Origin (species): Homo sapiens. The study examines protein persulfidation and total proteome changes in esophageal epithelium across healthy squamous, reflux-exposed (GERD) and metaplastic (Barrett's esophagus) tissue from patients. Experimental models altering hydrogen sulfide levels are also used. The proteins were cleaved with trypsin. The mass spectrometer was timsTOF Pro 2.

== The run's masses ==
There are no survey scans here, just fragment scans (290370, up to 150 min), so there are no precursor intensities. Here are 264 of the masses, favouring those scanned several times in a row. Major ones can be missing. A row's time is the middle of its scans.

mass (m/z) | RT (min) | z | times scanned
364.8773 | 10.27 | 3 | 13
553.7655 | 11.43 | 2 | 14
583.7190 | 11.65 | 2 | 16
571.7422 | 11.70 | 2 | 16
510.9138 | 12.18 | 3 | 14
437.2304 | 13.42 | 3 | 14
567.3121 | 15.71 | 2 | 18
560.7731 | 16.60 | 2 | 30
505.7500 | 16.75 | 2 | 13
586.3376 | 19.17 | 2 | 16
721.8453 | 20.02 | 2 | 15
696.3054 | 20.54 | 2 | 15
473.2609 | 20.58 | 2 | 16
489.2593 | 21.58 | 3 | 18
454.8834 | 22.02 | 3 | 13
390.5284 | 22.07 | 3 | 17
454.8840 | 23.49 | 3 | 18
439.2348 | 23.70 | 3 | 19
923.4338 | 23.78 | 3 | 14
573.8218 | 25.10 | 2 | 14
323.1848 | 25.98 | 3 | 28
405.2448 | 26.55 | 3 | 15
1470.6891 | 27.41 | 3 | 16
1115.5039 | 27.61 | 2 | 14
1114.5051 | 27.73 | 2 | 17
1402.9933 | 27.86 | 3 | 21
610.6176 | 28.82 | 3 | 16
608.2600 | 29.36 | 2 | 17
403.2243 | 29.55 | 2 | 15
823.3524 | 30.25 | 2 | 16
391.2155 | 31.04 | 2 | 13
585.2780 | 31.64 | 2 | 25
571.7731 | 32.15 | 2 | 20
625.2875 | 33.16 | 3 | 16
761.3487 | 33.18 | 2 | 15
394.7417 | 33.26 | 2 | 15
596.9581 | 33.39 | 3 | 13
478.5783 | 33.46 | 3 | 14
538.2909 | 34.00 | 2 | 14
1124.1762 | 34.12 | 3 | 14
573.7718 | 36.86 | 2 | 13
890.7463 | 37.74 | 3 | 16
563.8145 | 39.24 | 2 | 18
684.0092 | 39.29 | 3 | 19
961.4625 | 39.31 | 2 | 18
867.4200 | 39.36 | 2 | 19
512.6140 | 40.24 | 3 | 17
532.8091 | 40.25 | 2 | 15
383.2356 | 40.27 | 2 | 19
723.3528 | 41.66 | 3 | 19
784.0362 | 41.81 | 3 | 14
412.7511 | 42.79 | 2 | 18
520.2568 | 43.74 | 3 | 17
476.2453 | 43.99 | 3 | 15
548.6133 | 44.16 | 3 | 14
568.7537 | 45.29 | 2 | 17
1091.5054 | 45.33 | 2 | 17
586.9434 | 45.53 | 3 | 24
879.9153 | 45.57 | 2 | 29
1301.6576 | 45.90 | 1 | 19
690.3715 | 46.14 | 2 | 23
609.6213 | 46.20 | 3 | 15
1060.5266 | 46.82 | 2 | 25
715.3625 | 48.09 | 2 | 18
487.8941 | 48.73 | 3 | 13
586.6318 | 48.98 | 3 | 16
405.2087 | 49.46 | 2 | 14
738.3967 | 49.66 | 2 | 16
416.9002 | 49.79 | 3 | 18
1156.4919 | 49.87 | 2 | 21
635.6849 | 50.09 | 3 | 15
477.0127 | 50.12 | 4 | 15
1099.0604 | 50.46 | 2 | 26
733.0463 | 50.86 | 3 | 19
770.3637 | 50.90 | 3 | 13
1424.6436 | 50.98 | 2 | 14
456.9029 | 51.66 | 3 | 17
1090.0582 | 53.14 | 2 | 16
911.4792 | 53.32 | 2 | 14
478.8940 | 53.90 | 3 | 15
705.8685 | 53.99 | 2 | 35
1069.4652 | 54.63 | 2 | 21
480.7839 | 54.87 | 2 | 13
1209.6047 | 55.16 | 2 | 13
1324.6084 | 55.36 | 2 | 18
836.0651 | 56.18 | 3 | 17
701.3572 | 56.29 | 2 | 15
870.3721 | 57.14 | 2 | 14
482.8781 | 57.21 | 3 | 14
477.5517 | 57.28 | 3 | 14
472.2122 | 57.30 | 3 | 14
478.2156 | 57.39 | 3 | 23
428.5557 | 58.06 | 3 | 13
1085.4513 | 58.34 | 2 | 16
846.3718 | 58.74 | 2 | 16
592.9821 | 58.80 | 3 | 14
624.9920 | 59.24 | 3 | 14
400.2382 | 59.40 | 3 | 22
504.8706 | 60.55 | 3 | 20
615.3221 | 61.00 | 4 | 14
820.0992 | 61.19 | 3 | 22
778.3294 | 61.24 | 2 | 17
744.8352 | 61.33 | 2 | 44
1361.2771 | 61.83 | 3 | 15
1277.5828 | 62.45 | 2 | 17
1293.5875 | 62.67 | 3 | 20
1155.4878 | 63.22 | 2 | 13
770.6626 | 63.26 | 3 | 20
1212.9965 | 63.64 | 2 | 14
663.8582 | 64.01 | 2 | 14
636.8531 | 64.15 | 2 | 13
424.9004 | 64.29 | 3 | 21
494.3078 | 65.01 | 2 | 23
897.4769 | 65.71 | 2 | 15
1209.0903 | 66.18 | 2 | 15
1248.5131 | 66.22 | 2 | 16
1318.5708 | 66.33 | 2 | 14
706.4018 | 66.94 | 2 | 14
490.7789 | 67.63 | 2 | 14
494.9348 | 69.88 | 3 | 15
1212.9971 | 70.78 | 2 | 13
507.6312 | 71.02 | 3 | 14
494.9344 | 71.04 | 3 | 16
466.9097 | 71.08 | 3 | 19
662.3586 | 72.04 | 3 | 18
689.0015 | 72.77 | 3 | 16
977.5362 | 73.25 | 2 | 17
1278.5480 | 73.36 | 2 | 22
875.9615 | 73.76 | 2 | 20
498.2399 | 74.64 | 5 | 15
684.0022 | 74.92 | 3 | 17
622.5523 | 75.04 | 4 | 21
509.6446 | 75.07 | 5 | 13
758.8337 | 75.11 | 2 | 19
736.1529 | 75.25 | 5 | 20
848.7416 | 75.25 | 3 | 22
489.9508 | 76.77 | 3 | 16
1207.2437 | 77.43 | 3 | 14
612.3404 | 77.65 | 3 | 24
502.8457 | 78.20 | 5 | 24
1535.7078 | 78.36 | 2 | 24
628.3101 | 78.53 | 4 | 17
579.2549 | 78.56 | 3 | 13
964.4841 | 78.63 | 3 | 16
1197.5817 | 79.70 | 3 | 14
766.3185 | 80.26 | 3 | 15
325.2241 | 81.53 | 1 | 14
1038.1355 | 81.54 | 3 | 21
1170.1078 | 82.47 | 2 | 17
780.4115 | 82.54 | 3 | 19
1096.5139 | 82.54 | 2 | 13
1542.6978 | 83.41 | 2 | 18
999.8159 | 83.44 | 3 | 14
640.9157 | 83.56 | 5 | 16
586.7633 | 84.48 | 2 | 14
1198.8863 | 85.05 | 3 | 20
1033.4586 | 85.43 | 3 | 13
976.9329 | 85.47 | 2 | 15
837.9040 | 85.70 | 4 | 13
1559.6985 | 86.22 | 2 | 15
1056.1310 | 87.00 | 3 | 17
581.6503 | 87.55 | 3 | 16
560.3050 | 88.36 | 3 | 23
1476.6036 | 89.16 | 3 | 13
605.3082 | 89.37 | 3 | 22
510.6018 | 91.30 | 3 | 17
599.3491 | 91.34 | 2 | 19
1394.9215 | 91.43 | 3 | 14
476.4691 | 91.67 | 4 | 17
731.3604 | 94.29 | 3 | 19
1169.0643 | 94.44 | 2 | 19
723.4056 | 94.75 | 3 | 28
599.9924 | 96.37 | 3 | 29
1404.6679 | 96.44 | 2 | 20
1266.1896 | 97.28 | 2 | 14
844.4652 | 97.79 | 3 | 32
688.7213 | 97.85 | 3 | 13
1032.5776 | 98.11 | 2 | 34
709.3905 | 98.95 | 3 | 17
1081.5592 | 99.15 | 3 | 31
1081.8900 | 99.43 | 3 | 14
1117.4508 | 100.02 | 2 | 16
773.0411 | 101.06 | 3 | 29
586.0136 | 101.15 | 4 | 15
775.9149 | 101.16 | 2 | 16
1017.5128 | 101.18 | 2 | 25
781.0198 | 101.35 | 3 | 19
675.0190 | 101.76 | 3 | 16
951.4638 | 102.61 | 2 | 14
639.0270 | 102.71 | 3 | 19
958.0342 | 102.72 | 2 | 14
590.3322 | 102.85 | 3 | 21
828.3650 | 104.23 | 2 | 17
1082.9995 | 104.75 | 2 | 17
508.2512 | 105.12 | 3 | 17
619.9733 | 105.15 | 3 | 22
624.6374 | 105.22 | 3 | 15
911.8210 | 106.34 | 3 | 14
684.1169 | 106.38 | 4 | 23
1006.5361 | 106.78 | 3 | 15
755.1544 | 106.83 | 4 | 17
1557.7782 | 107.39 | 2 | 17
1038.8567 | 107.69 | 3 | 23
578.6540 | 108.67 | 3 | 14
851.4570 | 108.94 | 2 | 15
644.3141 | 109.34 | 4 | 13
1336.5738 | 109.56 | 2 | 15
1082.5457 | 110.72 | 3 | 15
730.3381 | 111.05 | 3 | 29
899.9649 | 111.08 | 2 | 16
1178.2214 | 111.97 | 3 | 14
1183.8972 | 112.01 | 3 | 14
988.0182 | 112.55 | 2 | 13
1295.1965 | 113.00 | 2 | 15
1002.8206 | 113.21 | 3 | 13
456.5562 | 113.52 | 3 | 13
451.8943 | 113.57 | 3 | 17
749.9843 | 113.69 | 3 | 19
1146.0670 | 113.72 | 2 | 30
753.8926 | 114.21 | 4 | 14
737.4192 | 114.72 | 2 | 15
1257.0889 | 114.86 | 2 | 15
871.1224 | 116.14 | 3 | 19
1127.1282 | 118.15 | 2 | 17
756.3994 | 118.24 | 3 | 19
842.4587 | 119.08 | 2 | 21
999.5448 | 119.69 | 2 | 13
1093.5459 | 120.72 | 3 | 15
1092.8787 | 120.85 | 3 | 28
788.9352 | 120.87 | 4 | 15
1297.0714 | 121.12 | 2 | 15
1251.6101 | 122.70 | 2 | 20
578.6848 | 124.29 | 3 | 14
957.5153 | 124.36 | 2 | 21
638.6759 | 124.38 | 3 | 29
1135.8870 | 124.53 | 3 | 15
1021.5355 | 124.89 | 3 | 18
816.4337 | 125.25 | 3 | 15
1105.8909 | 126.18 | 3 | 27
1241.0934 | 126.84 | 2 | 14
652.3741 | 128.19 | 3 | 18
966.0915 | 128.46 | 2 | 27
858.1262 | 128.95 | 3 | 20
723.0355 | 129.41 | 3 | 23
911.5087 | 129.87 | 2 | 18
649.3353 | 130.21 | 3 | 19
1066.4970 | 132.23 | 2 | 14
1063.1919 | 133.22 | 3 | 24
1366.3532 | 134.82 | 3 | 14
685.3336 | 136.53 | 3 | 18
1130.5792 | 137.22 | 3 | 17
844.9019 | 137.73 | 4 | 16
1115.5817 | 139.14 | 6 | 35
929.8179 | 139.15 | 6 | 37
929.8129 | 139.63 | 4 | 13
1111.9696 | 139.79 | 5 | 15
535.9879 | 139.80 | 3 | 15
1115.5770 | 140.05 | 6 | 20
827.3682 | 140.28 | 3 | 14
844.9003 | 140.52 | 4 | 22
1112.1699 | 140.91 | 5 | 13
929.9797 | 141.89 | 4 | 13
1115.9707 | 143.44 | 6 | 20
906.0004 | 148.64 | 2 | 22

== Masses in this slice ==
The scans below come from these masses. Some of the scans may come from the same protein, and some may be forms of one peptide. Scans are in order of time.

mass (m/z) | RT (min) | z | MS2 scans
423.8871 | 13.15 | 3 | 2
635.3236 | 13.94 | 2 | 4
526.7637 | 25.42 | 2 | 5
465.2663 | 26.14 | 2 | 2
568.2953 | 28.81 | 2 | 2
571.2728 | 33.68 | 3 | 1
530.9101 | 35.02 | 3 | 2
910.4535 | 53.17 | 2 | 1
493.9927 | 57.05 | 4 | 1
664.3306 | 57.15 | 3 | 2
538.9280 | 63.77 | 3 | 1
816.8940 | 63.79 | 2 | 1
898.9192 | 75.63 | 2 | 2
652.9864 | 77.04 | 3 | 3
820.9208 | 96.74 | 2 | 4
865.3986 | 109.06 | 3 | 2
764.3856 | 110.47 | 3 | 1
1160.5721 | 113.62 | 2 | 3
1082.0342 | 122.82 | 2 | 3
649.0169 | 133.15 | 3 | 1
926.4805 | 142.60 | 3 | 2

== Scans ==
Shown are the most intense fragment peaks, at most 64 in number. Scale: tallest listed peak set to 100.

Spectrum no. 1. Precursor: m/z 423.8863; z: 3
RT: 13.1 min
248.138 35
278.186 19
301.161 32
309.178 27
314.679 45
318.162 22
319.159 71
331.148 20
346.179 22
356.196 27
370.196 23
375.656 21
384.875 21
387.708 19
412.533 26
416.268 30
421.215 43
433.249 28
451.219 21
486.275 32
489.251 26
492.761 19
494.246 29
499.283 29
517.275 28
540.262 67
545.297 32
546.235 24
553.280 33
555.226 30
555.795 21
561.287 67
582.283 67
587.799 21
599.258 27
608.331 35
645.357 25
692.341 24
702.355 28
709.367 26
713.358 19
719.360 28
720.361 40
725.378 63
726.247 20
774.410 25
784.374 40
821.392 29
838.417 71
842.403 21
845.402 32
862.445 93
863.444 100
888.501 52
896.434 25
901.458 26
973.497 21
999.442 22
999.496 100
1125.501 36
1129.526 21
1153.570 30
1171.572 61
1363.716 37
Match: KKFM(+15.99)GTELN(+0.98)GK
Chance of being right: 0.80
Peak annotations: 319.159: y3; 346.179: b6-18^2; 553.280: b10-18^2; 561.287: y5; 608.331: b5; 692.341: b6-17; 709.367: b6; 719.360: y7; 774.410: b7-64; 821.392: b7-17; 838.417: b7

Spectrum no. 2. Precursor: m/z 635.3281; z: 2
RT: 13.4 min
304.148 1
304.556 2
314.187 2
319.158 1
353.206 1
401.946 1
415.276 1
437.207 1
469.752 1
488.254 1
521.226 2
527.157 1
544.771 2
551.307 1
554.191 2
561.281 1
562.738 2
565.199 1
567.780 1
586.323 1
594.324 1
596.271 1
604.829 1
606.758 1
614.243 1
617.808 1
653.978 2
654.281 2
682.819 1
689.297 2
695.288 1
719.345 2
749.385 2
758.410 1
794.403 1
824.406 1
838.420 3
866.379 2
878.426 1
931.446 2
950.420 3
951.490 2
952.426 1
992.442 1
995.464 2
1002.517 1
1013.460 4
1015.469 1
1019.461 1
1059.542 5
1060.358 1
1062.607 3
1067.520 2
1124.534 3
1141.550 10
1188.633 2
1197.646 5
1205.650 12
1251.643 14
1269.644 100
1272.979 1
Match: KKFM(+15.99)GTELN(+0.98)GK
Chance of being right: 0.60
Peak annotations: 319.158: y3; 551.307: b4; 561.281: y5; 719.345: y7; 838.420: b7; 866.379: y8; 951.490: b8; 995.464: y9-18; 1002.517: b9-64; 1013.460: y9; 1059.542: b10-64; 1124.534: y10-17; 1141.550: y10; 1269.644: prec

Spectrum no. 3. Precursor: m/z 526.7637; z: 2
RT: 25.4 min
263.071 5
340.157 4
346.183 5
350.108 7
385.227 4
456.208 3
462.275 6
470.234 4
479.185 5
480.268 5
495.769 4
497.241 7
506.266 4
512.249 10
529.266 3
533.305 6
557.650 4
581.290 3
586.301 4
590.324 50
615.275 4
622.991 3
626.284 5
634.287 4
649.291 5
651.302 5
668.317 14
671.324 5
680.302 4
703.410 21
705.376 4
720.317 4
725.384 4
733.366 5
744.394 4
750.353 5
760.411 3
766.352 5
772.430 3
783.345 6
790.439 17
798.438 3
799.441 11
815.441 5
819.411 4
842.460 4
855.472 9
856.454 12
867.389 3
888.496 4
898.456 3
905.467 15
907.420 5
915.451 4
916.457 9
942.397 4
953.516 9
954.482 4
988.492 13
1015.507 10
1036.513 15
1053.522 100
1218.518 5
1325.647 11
Match: M(+15.99)DSLGAVSTR
Chance of being right: 0.90
Peak annotations: 263.071: b2; 350.108: b3; 456.208: b5-64; 462.275: y4; 533.305: y5; 590.324: y6; 703.410: y7; 772.430: y8-18; 790.439: y8; 905.467: y9

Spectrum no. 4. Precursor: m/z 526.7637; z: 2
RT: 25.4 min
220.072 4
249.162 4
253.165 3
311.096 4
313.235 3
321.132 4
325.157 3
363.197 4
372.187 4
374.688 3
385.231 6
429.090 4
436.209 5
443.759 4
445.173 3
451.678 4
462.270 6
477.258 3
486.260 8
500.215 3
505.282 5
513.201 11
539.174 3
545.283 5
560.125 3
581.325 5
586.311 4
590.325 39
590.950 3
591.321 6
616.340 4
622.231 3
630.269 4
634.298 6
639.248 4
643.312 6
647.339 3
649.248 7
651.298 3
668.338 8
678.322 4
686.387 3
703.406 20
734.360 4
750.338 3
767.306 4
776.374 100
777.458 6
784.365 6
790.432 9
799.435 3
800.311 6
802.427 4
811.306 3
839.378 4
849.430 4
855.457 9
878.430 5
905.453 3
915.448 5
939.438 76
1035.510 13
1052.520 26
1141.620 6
Same precursor as scan 3 and at about the same time. The peaks in common include scan 3's y4, y6, y7, y8 and y9.
Match: M(+15.99)DSLGAVSTR
Chance of being right: 0.90
Peak annotations: 363.197: y3; 445.173: b4-18; 462.270: y4; 590.325: y6; 686.387: y7-17; 703.406: y7; 790.432: y8; 905.453: y9

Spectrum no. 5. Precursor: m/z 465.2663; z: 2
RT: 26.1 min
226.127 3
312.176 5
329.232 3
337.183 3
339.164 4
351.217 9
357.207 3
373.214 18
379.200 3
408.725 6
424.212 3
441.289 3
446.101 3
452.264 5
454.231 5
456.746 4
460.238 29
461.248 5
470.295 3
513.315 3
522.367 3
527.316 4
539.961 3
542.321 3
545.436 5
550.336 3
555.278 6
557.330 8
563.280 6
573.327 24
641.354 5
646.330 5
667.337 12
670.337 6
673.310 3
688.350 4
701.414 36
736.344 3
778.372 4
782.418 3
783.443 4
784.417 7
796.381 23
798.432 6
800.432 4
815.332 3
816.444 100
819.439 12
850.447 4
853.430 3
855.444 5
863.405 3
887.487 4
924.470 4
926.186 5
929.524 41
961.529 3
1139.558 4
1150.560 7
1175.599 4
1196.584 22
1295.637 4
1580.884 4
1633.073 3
Match: IDKISPEK
Chance of being right: 0.99
Peak annotations: 351.217: y6^2; 357.207: b3; 373.214: y3; 408.725: y7^2; 460.238: y4; 470.295: b4; 557.330: b5; 573.327: y5; 701.414: y6; 798.432: y7-18; 816.444: y7; 929.524: prec

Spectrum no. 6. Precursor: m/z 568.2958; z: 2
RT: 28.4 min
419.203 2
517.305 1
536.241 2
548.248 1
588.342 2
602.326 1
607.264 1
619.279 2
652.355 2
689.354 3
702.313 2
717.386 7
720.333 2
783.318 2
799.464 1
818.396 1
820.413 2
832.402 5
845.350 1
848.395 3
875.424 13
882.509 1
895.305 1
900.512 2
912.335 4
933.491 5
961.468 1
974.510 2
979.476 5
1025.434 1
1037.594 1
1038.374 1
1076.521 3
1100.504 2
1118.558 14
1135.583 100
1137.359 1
Match: RFDEATQLR
Chance of being right: 0.99
Peak annotations: 419.203: b3; 517.305: y4; 548.248: b4; 588.342: y5; 619.279: b5; 702.313: b6-18; 717.386: y6; 720.333: b6; 832.402: y7; 848.395: b7; 961.468: b8; 979.476: y8; 1135.583: prec

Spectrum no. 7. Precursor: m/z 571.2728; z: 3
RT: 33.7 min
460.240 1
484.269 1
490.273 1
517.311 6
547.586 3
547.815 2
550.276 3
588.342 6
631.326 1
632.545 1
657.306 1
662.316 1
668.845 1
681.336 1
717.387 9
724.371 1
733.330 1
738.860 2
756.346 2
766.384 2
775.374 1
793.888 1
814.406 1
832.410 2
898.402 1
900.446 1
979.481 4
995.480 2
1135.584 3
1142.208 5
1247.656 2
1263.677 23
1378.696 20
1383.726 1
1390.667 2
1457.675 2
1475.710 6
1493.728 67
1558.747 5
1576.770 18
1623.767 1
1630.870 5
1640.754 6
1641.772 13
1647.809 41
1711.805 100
Compared with scan 6, the neutral mass is about 576.22 Da heavier. Recurring here: that scan's y4, y5, y6, y7 and y8.
Match: AM(+15.99)DDKRFDEATQLR
Chance of being right: 0.99
Peak annotations: 460.240: y11^3; 517.311: y4; 588.342: y5; 681.336: y11-17^2; 717.387: y6; 733.330: b6; 738.860: y12-17^2; 814.406: y7-18; 832.410: y7; 979.481: y8; 1135.584: y9; 1263.677: y10; 1378.696: y11; 1475.710: y12-18; 1493.728: y12; 1576.770: y13-64; 1623.767: y13-17; 1640.754: y13; 1711.805: prec

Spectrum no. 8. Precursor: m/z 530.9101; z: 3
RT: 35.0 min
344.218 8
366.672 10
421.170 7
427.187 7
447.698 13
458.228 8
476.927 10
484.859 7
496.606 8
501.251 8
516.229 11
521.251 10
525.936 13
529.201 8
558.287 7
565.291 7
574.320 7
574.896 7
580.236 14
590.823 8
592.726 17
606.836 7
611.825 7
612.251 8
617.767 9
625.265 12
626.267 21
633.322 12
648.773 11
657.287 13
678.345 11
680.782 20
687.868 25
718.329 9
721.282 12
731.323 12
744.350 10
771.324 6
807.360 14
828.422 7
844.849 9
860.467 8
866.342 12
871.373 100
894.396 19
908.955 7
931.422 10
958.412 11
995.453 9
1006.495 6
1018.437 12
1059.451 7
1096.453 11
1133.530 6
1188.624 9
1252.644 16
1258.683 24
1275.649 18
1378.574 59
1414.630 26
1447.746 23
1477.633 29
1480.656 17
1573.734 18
Match: LVEW(+3.99)TSPGHM(+15.99)EER
Chance of being right: 0.85
Peak annotations: 421.170: int(EW(+3.99)T); 427.187: y7-18^2; 580.236: y4; 625.265: y10^2; 633.322: b5; 680.782: y11-18^2; 871.373: y7; 958.412: y8; 995.453: y9-64; 1059.451: y9; 1378.574: y11; 1477.633: y12

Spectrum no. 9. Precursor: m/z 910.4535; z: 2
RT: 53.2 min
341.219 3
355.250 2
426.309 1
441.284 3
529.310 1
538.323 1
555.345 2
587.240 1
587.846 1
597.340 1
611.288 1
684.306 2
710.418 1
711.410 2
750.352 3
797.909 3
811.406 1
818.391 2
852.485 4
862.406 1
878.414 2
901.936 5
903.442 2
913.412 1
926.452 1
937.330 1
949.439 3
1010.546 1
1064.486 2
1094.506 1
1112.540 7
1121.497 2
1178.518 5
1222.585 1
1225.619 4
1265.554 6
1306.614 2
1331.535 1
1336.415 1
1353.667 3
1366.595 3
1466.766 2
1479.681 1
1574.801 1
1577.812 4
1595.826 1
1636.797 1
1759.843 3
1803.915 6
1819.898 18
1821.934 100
Match: AIGVLTSGGDAQGM(+31.99)NAAVR
Chance of being right: 0.85
Peak annotations: 341.219: b4; 555.345: b6; 750.352: y7; 818.391: y17^2; 878.414: y8; 901.936: prec-17^2; 949.439: y9; 1064.486: y10; 1121.497: y11; 1178.518: y12; 1265.554: y13; 1366.595: y14; 1479.681: y15; 1819.898: prec

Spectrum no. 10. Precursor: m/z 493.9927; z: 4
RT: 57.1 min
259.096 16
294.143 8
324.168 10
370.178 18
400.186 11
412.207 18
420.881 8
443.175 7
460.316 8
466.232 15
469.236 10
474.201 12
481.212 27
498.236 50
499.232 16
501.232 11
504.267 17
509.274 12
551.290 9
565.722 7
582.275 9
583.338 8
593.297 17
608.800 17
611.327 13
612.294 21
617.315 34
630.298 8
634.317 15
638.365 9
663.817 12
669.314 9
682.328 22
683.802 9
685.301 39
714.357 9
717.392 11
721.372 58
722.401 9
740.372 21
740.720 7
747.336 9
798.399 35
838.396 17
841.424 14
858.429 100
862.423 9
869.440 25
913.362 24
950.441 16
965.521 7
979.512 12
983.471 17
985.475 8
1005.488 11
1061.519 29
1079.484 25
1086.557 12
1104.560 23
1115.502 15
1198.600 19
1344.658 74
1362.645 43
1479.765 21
Match: GAT(-18.01)ASQLEEVFHSEKETK
Chance of being right: 0.20
Close rivals: GATAS(-18.01)QLEEVFHSEKETK (prob. 0.10); GATASQLE(-18.01)EVFHSEKETK (prob. 0.05)
Positional isomers that this scan does not fully resolve.
Peak annotations, taking the likeliest candidate: 370.178: b5; 481.212: b6-17; 498.236: b6; 593.297: b7-18; 608.800: y10-17^2; 617.315: y10^2; 721.372: y6; 740.372: b8; 858.429: y7; 950.441: b10-18; 1005.488: y8; 1086.557: y9-18; 1104.560: y9; 1344.658: y11-18; 1362.645: y11

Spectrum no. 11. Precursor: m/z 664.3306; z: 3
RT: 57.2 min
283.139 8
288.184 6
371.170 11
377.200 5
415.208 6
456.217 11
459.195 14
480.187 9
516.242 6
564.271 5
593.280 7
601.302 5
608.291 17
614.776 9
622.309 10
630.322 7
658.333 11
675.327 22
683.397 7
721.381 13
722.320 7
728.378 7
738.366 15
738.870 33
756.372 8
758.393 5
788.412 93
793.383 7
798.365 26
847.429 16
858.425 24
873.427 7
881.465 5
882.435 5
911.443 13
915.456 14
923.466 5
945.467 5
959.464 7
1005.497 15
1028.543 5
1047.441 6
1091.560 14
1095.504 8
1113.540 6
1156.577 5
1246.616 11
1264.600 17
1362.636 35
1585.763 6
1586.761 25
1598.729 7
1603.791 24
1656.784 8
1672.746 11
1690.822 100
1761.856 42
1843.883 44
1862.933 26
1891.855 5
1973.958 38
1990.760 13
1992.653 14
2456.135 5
Match: GATASQLEEVFHSEKETK
Chance of being right: 0.99
Peak annotations: 283.139: b4-18; 377.200: y3; 516.242: b6; 658.333: prec-18^3; 721.381: y6; 738.366: y12^2; 793.383: y13-18^2; 858.425: y7; 1005.497: y8; 1362.636: y11; 1585.763: y13-18; 1586.761: y13-17; 1603.791: y13; 1690.822: y14; 1761.856: y15; 1862.933: y16

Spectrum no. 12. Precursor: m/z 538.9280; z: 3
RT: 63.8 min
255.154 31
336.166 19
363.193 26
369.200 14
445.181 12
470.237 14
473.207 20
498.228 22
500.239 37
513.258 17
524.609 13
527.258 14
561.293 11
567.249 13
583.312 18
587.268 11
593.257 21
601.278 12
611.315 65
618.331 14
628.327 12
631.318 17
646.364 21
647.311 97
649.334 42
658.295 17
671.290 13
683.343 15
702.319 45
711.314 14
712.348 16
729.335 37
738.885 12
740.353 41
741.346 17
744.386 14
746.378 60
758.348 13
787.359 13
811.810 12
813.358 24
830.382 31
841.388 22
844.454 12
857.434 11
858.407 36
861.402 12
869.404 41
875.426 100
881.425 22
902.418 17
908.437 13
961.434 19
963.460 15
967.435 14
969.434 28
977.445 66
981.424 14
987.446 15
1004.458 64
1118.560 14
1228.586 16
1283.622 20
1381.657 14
Match: GAT(-18.01)ASQLEEVFHSEK
Chance of being right: 0.50
Close rivals: GATAS(-18.01)QLEEVFHSEK (prob. 0.30)
Positional isomers that this scan does not fully resolve.
Peak annotations, taking the likeliest candidate: 363.193: y3; 498.228: b6; 500.239: y4; 611.315: b7; 647.311: y5; 740.353: b8; 746.378: y6; 858.407: y7-17; 869.404: b9; 875.426: y7; 987.446: y8-17; 1004.458: y8; 1228.586: y10-17

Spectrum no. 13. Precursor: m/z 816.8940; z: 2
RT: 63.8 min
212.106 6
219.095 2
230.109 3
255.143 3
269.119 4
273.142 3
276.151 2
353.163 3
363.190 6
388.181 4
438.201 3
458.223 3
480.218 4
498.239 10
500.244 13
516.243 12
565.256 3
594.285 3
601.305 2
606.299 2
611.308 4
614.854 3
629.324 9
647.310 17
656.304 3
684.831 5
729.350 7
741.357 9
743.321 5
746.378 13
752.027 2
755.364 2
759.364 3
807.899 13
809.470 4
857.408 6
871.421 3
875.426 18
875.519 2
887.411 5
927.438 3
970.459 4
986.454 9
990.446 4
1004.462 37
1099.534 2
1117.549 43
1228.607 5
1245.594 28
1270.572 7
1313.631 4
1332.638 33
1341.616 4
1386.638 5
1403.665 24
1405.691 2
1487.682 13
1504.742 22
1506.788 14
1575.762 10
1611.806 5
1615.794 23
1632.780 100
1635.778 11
Relative to scan 11, the neutral mass is about 358.20 Da lighter. The peaks in common include scan 11's b6. Moved by the same mass: that scan's y6 to 363.190 (y3 here), y8 to 647.310 (y5 here), y11 to 1004.462 (y8 here), y13 to 1245.594 (y10 here), y14 to 1332.638 (y11 here).
Match: GATASQLEEVFHSEK
Chance of being right: 0.99
Peak annotations: 212.106: b3-18; 230.109: b3; 276.151: y2; 363.190: y3; 388.181: b5; 458.223: int(SQLE); 498.239: b6-18; 500.244: y4; 516.243: b6; 611.308: b7-18; 629.324: b7; 647.310: y5; 729.350: y6-17; 746.378: y6; 807.899: prec-18^2; 857.408: y7-18; 875.426: y7; 887.411: b9; 986.454: y8-18; 1004.462: y8; 1099.534: y9-18; 1117.549: y9; 1228.607: y10-17; 1245.594: y10; 1332.638: y11; 1386.638: y12-17; 1403.665: y12; 1487.682: y13-17; 1504.742: y13; 1575.762: y14; 1632.780: prec

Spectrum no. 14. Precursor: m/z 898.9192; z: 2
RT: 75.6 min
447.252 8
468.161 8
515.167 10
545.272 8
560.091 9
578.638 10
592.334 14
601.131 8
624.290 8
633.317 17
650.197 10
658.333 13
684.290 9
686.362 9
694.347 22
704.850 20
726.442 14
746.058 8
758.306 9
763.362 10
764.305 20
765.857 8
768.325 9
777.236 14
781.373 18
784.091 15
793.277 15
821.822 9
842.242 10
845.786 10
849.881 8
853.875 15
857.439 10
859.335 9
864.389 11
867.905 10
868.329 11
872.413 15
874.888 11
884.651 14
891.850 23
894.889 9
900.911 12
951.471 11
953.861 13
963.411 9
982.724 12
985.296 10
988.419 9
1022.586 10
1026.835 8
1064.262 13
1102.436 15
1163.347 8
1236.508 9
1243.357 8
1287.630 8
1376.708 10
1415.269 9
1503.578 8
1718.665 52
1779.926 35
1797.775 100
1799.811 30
Match: no confident match

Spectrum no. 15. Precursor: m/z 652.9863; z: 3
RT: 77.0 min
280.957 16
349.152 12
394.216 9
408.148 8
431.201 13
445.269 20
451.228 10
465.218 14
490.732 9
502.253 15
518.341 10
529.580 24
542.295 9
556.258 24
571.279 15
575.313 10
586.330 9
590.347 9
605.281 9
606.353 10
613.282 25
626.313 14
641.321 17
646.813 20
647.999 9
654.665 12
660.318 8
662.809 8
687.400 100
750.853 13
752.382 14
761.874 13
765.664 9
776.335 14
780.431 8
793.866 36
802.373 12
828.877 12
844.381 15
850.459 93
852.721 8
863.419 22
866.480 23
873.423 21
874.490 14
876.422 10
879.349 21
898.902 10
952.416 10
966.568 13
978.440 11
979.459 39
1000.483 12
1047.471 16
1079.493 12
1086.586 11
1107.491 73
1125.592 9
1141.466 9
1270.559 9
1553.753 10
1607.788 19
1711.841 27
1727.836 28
Match: LDGHPITEDEYLENALK
Chance of being right: 0.90
Peak annotations: 445.269: y4; 556.258: int(PITED); 662.809: y11^2; 687.400: y6; 850.459: y7; 863.419: b8; 978.440: b9; 1079.493: a10; 1107.491: b10; 1270.559: b11; 1711.841: y15-17

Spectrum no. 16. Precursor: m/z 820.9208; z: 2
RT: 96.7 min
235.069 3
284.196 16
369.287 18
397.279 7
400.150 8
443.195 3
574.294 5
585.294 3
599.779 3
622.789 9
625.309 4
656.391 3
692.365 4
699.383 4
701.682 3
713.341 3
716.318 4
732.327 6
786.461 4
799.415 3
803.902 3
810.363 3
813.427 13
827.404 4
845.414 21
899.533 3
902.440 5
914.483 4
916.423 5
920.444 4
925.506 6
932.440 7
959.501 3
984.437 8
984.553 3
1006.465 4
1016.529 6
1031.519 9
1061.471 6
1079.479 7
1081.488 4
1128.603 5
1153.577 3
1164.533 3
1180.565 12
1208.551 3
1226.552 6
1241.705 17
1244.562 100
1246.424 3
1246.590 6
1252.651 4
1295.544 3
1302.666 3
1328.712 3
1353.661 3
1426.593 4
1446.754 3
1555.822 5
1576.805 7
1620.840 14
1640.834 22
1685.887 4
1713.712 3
Match: ILGIPYKNNDLSM(+15.99)F
Chance of being right: 0.99
Peak annotations: 284.196: b3; 369.287: a4; 397.279: b4; 400.150: y3; 622.789: y10^2; 732.327: int(PYKNND); 899.533: b8; 920.444: y8-64; 984.437: y8; 1128.603: b10; 1180.565: y10-64; 1226.552: y10-18; 1241.705: b11; 1244.562: y10; 1328.712: b12; 1640.834: prec

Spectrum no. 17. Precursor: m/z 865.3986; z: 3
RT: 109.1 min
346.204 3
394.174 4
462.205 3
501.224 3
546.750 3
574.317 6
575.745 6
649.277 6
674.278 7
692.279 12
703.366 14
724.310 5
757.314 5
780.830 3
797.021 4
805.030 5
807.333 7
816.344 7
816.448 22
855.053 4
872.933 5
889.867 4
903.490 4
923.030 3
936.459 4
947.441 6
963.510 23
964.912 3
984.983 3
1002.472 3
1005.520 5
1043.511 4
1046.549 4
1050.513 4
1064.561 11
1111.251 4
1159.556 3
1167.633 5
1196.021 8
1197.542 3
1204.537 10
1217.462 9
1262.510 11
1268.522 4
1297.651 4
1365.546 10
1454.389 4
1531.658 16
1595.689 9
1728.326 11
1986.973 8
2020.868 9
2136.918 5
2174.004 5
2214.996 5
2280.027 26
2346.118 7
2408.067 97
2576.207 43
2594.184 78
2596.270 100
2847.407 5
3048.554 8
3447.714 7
Match: SVQM(+15.99)M(+15.99)TQSHSFSFTFLEDLQAK
Chance of being right: 0.90
Peak annotations: 346.204: y3; 462.205: b4; 574.317: y5; 692.279: b12^2; 703.366: y6; 757.314: b13-17^2; 807.333: b14-18^2; 816.344: b14^2; 816.448: y7; 889.867: b15^2; 963.510: y8; 984.983: y17-17^2; 1046.549: y9-18; 1064.561: y9; 1196.021: y20-17^2; 1204.537: y20^2; 1365.546: b12-18; 2020.868: b17; 2280.027: y19; 2408.067: y20; 2594.184: prec

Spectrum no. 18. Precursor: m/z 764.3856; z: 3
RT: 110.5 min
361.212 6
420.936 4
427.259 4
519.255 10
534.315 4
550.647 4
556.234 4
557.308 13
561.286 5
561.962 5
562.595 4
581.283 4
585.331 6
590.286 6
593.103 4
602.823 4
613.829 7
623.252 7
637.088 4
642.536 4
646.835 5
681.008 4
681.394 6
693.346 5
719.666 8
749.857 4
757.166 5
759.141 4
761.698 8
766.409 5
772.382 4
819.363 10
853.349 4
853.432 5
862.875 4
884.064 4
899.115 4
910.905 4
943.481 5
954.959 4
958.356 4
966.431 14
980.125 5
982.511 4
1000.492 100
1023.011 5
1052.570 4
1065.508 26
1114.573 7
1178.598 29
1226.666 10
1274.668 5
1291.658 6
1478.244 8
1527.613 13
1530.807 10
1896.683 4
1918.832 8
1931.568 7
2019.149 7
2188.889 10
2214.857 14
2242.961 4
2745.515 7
Match: KNNDLSM(+15.99)FVLLPNDIDGLEK
Chance of being right: 0.85
Peak annotations: 561.286: y5; 581.283: b10-17^2; 613.829: y11^2; 772.382: y7-17; 819.363: b7; 966.431: b8; 1000.492: y9; 1065.508: b9; 1178.598: b10; 1226.666: y11; 1274.668: b11-17; 1291.658: b11

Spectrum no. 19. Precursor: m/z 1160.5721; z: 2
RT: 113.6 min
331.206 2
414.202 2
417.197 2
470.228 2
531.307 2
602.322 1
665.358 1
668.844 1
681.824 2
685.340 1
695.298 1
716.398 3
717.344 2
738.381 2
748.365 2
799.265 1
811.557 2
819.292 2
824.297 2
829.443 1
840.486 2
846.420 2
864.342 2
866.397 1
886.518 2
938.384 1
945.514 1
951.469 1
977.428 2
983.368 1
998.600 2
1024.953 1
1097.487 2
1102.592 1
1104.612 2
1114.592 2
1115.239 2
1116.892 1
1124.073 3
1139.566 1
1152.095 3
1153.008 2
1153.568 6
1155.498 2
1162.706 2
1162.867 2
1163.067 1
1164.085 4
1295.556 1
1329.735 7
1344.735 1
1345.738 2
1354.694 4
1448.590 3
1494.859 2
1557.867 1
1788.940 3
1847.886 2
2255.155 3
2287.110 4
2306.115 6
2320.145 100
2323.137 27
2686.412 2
Match: TQTSDPAM(+31.99)LPTM(+15.99)IGLLAEAGVR
Chance of being right: 0.35
Peak annotations: 331.206: y3; 602.322: y6; 864.342: b8; 977.428: b9; 998.600: y10; 2320.145: prec

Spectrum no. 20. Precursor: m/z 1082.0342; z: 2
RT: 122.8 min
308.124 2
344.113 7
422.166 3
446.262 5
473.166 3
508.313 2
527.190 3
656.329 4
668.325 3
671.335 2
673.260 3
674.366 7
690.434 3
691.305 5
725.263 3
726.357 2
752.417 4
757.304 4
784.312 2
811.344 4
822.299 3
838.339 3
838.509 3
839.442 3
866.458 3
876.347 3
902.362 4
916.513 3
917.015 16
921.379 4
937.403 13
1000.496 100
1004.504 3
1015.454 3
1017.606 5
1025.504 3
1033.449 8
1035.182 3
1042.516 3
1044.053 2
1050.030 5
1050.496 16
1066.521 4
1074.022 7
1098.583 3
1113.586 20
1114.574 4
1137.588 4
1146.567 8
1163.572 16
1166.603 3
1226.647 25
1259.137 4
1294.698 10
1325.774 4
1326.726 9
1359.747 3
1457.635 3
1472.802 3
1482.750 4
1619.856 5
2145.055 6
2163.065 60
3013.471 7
Against scan 18, this peptide measures about 128.08 Da lighter. Recurring here: scan 18's y9 and y11. Moved by the same mass: that scan's b8 to 838.339 (b7 here), b10 to 1050.496 (b9 here), b11 to 1163.572 (b10 here).
Match: NNDLSM(+15.99)FVLLPNDIDGLEK
Chance of being right: 0.90
Peak annotations: 446.262: y4; 673.260: b6-18; 674.366: y6; 838.339: b7; 937.403: b8; 1000.496: y9; 1033.449: b9-17; 1050.496: b9; 1113.586: y10; 1146.567: b10-17; 1163.572: b10; 1226.647: y11; 1472.802: y13; 1619.856: y14; 2163.065: prec

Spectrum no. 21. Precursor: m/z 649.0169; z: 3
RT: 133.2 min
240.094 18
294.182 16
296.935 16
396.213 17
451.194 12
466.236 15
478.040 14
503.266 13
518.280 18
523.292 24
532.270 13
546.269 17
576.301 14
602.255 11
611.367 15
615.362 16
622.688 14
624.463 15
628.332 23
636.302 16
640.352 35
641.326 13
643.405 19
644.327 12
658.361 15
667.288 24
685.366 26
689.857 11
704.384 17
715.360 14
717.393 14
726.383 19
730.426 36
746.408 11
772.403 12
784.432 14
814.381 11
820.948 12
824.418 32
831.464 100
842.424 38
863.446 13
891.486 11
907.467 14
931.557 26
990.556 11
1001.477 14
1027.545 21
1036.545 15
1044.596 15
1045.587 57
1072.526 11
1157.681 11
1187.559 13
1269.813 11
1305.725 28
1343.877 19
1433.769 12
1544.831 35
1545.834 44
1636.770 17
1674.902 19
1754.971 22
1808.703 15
Match: GVNLQEFLNVTSVHLFK
Chance of being right: 0.99
Peak annotations: 294.182: y2; 641.326: b6; 643.405: y5; 717.393: y12^2; 730.426: y6; 772.403: y13-18^2; 831.464: y7; 1027.545: y9-17; 1044.596: y9; 1157.681: y10; 1433.769: y12; 1544.831: y13-17; 1545.834: y13-17+i; 1674.902: y14

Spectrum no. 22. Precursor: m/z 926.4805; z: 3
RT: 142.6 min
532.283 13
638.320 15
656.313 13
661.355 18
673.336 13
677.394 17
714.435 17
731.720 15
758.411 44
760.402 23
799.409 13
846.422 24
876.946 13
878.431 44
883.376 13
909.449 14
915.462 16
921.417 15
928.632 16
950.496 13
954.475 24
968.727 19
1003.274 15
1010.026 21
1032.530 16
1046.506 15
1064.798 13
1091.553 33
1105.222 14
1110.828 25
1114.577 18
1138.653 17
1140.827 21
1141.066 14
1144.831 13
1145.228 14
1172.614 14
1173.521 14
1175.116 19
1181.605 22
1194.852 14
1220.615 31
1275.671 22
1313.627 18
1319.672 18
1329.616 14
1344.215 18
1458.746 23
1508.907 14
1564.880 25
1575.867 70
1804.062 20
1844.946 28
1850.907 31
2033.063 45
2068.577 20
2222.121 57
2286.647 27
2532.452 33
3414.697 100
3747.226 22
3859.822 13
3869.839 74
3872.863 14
Match: M(+15.99)QKSLSLLDAENRGGRPYTERPSR
Chance of being right: 0.15
Close rivals: KLIASM(+31.99)SSDSLRHVYGELDVQIQR (prob. 0.10)
More than one peptide fits the precursor and some of the fragments.
Peak annotations, taking the likeliest candidate: 638.320: y11^2; 673.336: b6-18; 878.431: b16-17^2; 1032.530: b9; 1275.671: y11; 1329.616: b12-17; 2033.063: b18

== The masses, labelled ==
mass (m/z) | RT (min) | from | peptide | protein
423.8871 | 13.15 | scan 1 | KKFM(+15.99)GTELN(+0.98)GK (uncertain) | PHGDH, if the peptide is right
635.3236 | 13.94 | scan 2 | KKFM(+15.99)GTELN(+0.98)GK (uncertain) | PHGDH, if the peptide is right
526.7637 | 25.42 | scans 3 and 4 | M(+15.99)DSLGAVSTR | SERPINB13
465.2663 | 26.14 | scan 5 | IDKISPEK | SERPINB13
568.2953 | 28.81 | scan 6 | RFDEATQLR | PFKL
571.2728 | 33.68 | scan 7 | AM(+15.99)DDKRFDEATQLR | PFKL
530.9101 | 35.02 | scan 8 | LVEW(+3.99)TSPGHM(+15.99)EER | SERPINB13
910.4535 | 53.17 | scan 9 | AIGVLTSGGDAQGM(+31.99)NAAVR | PFKL (or a close relative)
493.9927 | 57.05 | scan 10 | GAT(-18.01)ASQLEEVFHSEKETK (only a guess) | SERPINB13, if the peptide is right
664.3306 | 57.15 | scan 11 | GATASQLEEVFHSEKETK | SERPINB13
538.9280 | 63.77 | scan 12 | GAT(-18.01)ASQLEEVFHSEK (site uncertain) | SERPINB13
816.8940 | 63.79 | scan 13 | GATASQLEEVFHSEK | SERPINB13
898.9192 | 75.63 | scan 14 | not assigned | -
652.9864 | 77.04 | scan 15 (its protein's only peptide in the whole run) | LDGHPITEDEYLENALK | GBP7 (rests on one peptide)
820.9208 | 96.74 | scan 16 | ILGIPYKNNDLSM(+15.99)F | SERPINB13
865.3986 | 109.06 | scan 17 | SVQM(+15.99)M(+15.99)TQSHSFSFTFLEDLQAK | SERPINB13
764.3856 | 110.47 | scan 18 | KNNDLSM(+15.99)FVLLPNDIDGLEK | SERPINB13
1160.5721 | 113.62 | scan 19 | TQTSDPAM(+31.99)LPTM(+15.99)IGLLAEAGVR (only a guess) | PHGDH, if the peptide is right
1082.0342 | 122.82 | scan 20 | NNDLSM(+15.99)FVLLPNDIDGLEK | SERPINB13
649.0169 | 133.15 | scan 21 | GVNLQEFLNVTSVHLFK | F13A1
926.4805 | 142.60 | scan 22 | M(+15.99)QKSLSLLDAENRGGRPYTERPSR (only a guess) | -

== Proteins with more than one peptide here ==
- Scans 3, 4, 5, 8, 11, 12, 13, 16, 17, 18 and 20: 9 peptides of Serpin B13 (SERPINB13, Q9UIV8). These scans cover residues 1-10, 47-64, 210-257 and 259-279 of its 391 residues. Scan 10 may belong here too.
- Scans 6, 7 and 9: 3 peptides of ATP-dependent 6-phosphofructokinase, liver type (PFKL, P17858). These scans cover residues 17-35 and 361-374 of its 780 residues. 1 of the peptides could also come from a close relative.